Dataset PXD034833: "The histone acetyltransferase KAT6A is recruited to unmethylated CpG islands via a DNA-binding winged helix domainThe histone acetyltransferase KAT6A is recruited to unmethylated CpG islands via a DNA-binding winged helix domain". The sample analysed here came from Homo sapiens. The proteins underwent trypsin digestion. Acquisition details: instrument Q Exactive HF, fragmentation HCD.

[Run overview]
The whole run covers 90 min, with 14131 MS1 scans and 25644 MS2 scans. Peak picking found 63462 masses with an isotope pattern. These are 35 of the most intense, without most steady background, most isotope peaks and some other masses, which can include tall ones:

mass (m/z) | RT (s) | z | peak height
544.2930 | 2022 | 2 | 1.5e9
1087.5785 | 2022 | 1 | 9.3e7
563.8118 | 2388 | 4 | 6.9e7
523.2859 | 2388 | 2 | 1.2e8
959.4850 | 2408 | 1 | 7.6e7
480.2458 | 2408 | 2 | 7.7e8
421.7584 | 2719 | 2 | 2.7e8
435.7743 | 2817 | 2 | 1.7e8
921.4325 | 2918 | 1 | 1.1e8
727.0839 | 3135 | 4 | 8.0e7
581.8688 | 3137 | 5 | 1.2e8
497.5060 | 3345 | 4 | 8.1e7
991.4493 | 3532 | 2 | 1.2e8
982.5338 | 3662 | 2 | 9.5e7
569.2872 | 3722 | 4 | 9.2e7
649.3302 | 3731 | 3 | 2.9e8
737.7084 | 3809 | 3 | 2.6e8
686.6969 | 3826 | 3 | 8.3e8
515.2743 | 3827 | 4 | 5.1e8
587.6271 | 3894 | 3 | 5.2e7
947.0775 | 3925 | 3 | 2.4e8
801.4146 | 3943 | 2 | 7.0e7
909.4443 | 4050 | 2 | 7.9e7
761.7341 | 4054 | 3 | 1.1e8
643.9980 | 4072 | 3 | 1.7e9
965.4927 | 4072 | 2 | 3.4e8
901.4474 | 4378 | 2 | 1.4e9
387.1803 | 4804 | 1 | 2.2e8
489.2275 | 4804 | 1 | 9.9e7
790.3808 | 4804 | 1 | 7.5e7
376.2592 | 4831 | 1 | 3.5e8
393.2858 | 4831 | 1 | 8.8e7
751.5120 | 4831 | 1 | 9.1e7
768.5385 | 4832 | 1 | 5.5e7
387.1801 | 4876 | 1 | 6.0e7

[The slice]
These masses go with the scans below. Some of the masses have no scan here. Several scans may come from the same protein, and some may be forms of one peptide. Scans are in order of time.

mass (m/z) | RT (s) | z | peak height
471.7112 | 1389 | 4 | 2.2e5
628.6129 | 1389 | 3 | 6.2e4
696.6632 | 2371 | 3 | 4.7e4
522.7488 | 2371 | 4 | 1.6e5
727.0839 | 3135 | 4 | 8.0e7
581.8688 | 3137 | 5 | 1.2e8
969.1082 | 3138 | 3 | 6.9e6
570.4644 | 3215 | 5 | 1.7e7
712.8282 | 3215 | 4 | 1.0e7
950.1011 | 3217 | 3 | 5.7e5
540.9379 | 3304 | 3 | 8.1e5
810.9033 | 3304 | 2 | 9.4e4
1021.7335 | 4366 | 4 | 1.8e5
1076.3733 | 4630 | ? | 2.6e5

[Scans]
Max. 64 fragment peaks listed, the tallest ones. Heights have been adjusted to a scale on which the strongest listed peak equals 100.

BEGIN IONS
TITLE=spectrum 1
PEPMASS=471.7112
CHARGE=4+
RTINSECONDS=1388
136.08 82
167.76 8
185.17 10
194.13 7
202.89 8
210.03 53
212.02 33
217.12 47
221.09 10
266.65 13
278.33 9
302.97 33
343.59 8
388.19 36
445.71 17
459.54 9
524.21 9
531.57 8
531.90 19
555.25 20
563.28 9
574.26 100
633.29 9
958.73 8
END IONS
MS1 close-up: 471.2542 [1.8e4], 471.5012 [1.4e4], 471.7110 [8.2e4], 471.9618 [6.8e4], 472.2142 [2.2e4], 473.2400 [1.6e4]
Peak identities: 266.65 (y4++), 388.19 (y7++ +GGE), 445.71 (y8++ +D), 459.54 (y12+++), 531.57 (y14+++ +TD), 555.25 (y15+++ +A), 574.26 (y16+++ +G), 221.09 (b2 +YG), 136.08 (imm Y)
ID: YGATDRSQDDGGENRSR (90%)
Source protein: RNA-binding protein 10 (RBM10, P98175)

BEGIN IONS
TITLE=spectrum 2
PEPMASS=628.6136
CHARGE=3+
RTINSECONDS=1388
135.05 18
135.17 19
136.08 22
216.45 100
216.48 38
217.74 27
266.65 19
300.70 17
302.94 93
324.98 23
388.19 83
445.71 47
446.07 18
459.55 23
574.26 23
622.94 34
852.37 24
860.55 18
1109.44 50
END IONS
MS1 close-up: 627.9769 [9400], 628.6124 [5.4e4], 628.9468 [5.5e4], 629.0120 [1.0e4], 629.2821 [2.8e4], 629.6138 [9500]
Same neutral mass as scan 1, in a different charge state and at about the same time. Recurring here: scan 1's y4++, y7++, y8++ and y16+++.
Peak identities: 266.65 (y4++), 388.19 (y7++ +GGE), 445.71 (y8++ +D), 574.26 (y16+++), 1109.44 (b10), 852.37 (y16-NH3++), 622.94 (prec-NH3+++), 136.08 (imm Y)
ID: YGATDRSQDDGGENRSR (60%)
Source protein: RNA-binding protein 10 (RBM10, P98175), if the peptide is right

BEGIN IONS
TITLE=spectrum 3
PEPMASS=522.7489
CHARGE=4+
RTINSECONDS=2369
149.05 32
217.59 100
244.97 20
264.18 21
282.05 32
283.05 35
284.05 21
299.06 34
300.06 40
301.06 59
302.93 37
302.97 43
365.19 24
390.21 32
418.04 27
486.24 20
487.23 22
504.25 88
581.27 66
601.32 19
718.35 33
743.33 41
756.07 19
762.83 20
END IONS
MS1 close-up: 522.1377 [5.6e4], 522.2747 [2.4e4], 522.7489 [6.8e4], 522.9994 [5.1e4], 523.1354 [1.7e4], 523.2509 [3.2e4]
Peak identities: 390.21 (y3 +TNR), 504.25 (y4 +N), 718.35 (y6 +DV), 365.19 (b3 +NIH), 581.27 (b5 +TD), 743.33 (b13++), 486.24 (y4-H2O), 487.23 (y4-NH3)
ID: NIHTDPKESNFSDVNTNR (90%)
Source protein: G-protein coupled receptor-associated protein LMBRD2 (LMBRD2, Q68DH5)

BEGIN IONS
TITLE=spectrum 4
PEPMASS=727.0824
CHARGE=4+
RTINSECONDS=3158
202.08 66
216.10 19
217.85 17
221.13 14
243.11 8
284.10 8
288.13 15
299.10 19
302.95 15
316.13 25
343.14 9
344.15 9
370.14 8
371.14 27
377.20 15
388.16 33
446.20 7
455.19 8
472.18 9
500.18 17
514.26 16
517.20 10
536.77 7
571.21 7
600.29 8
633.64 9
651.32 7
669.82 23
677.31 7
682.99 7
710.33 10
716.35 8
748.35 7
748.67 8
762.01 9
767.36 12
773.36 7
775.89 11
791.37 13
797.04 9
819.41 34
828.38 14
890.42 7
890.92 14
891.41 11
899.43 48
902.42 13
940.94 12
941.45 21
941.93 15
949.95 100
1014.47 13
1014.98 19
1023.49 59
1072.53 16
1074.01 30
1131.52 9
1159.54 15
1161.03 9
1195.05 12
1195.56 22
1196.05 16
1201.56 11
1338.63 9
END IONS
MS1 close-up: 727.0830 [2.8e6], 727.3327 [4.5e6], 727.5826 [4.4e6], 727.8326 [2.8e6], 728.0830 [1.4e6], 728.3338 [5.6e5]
Peak identities: 377.20 (y3 +TEK), 514.26 (y4 +H), 651.32 (y5 +H), 902.42 (y7 +HN), 1072.53 (y9 +GL), 536.77 (y9++), 1201.56 (y10 +E), 1338.63 (y11 +H), 669.82 (y11++), 775.89 (y13++ +VL), 819.41 (y14++ +S), 899.43 (y15++ +C(+57.02)), 949.95 (y16++ +T), 633.64 (y16+++), 1023.49 (y17++ +F), 1074.01 (y18++ +T), 716.35 (y18+++), 1159.54 (y20++ +GN), 773.36 (y20+++), 1195.05 (y21++ +A), 797.04 (y21+++), 202.08 (b2 +SN), 388.16 (b3 +W), 517.20 (b4 +E), 890.42 (y15-H2O++), 890.92 (y15-NH3++), 940.94 (y16-H2O++), 941.45 (y16-NH3++), 1014.47 (y17-H2O++), 1014.98 (y17-NH3++), 371.14 (b3-NH3), 500.18 (b4-NH3), 571.21 (b5-NH3), 243.11 (int(AGN)), 288.13 (int(WE-CO)), 316.13 (int(WE)), 344.15 (int(AGNT))
ID: SNWEAGNTFTC(+57.02)SVLHEGLHNHHTEK (99%)

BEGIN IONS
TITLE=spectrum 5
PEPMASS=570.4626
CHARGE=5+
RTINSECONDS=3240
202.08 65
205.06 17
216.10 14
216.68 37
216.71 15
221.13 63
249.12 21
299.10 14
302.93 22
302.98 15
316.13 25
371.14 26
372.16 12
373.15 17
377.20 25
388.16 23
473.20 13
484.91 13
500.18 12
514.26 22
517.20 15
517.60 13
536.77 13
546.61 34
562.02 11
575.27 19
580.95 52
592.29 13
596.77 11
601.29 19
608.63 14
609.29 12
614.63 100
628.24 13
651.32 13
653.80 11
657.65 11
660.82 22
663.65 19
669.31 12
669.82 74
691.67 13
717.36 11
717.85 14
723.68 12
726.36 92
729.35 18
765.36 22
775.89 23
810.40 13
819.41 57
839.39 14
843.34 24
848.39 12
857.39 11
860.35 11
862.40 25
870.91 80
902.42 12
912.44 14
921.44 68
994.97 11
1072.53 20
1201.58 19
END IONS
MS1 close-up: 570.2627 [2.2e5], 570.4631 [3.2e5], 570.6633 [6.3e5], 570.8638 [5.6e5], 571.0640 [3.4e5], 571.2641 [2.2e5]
Relative to scan 4, this peptide measures about 57.02 Da lighter. Shared peaks include that scan's y5, y7, y9, y9++, y10, y11++, y13++ and y14++. Moved by the same mass, divided by the ion's charge: scan 4's y15++ to 870.91, y16++ to 921.44, y16+++ to 614.63, y17++ to 994.97.
Peak identities: 377.20 (y3 +TEK), 514.26 (y4 +H), 651.32 (y5 +H), 765.36 (y6 +N), 902.42 (y7 +H), 1072.53 (y9 +GL), 536.77 (y9++), 1201.58 (y10 +E), 601.29 (y10++), 669.82 (y11++ +H), 726.36 (y12++ +L), 775.89 (y13++ +V), 517.60 (y13+++), 819.41 (y14++ +S), 546.61 (y14+++), 870.91 (y15++ +C), 580.95 (y15+++), 921.44 (y16++ +T), 614.63 (y16+++), 994.97 (y17++ +F), 663.65 (y17+++), 202.08 (b2 +SN), 388.16 (b3 +W), 517.20 (b4 +E), 860.35 (b8), 249.12 (y4-NH3++), 592.29 (y10-H2O++), 660.82 (y11-H2O++), 717.36 (y12-H2O++), 717.85 (y12-NH3++), 810.40 (y14-H2O++), 862.40 (y15-NH3++), 912.44 (y16-H2O++), 371.14 (b3-NH3), 500.18 (b4-NH3), 628.24 (b6-NH3), 843.34 (b8-NH3), 205.06 (int(TC)), 316.13 (int(WE))
ID: SNWEAGNTFTCSVLHEGLHNHHTEK (99%)

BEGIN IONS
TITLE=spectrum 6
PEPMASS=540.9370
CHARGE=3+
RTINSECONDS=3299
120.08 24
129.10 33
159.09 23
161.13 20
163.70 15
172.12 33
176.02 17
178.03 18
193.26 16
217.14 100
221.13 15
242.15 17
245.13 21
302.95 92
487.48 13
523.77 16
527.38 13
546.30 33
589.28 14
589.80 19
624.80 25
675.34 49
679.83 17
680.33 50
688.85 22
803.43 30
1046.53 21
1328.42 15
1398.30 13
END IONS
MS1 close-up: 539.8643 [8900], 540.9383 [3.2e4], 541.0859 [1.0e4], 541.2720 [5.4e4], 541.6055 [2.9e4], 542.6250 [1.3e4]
Peak identities: 546.30 (y6), 675.34 (y7 +E), 803.43 (y8 +K), 1046.53 (y10 +GW), 523.77 (y10++), 589.28 (y11++ +M), 624.80 (y12++ +A), 688.85 (y13++ +Q), 245.13 (b2 +ML), 679.83 (y13-H2O++), 680.33 (y13-NH3++), 217.14 (a2), 242.15 (int(LQ)), 159.09 (imm W)
ID: MLQAMGWKEGSGLGR (99%)
Source protein: RNA-binding protein 10 (RBM10, P98175)

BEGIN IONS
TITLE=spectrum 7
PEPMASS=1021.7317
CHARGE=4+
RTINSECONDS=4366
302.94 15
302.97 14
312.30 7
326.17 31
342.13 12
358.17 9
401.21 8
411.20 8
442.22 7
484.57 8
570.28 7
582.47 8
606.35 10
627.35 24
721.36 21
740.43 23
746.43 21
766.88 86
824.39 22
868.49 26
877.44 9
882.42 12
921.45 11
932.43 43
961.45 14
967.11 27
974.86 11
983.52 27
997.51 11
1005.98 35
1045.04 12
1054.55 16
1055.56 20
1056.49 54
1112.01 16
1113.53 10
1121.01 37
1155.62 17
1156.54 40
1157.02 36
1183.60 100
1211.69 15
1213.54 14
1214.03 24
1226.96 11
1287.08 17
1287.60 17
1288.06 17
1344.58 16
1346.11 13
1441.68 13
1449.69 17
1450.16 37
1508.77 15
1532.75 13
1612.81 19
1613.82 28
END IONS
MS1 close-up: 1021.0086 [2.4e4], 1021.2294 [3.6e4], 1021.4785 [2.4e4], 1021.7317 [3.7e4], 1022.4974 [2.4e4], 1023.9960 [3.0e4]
Peak identities: 1532.75 (y14), 766.88 (y14++), 824.39 (y15++ +D), 932.43 (y17++ +TD), 1005.98 (y18++ +F), 1056.49 (y19++ +T), 1121.01 (y20++ +E), 1156.54 (y21++ +A), 1214.03 (y22++ +N(+0.98)), 1450.16 (y26++), 967.11 (y26+++), 627.35 (b5), 740.43 (b6 +L), 868.49 (b7 +Q), 983.52 (b8 +D), 1054.55 (b9 +A), 1183.60 (b10 +E), 1508.77 (b13 +PLD), 921.45 (b16++ +FN(+0.98)A), 1112.01 (y20-H2O++), 326.17 (int(PLD)), 1055.56 (b9 isotope)
ID: DRIELLQDAEPLDFN(+0.98)AETFTDDPLESESGRYQPGGR at M+2 (55%); or DRIELLQDAEPLDFNAETFTDDPLESESGRYQPGGR at M+3 (35%)
A deamidated peptide is hard to tell from a heavier isotope of the unmodified one.
Source protein: G-protein coupled receptor-associated protein LMBRD2 (LMBRD2, Q68DH5)

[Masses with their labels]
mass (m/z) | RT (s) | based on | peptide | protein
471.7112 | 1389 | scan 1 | YGATDRSQDDGGENRSR | RBM10
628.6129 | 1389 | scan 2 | YGATDRSQDDGGENRSR (uncertain) | RBM10, if the peptide is right
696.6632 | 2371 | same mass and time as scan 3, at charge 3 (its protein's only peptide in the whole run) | NIHTDPKESNFSDVNTNR | LMBRD2 (rests on one peptide)
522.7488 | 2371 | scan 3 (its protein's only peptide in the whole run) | NIHTDPKESNFSDVNTNR | LMBRD2 (rests on one peptide)
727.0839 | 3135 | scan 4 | SNWEAGNTFTC(+57.02)SVLHEGLHNHHTEK | -
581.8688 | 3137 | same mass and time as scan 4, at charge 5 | SNWEAGNTFTC(+57.02)SVLHEGLHNHHTEK | -
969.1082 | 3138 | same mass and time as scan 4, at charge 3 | SNWEAGNTFTC(+57.02)SVLHEGLHNHHTEK | -
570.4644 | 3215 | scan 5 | SNWEAGNTFTCSVLHEGLHNHHTEK | -
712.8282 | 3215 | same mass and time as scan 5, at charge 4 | SNWEAGNTFTCSVLHEGLHNHHTEK | -
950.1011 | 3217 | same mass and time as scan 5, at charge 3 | SNWEAGNTFTCSVLHEGLHNHHTEK | -
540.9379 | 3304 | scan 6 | MLQAMGWKEGSGLGR | RBM10
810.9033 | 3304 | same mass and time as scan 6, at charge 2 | MLQAMGWKEGSGLGR | RBM10
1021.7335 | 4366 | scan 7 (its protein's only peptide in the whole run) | DRIELLQDAEPLDFN(+0.98)AETFTDDPLESESGRYQPGGR at M+2 (uncertain) | LMBRD2 (rests on one peptide)
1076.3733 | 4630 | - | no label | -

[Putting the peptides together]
- Scans 1 and 6: 2 peptides of RNA-binding protein 10 (RBM10, P98175). These scans cover residues 16-32 and 865-879 of its 930 residues. Scan 2 may belong here too.
- Scans 3 and 7: 2 peptides of G-protein coupled receptor-associated protein LMBRD2 (LMBRD2, Q68DH5). These scans cover residues 615-632 and 647-682 of its 695 residues.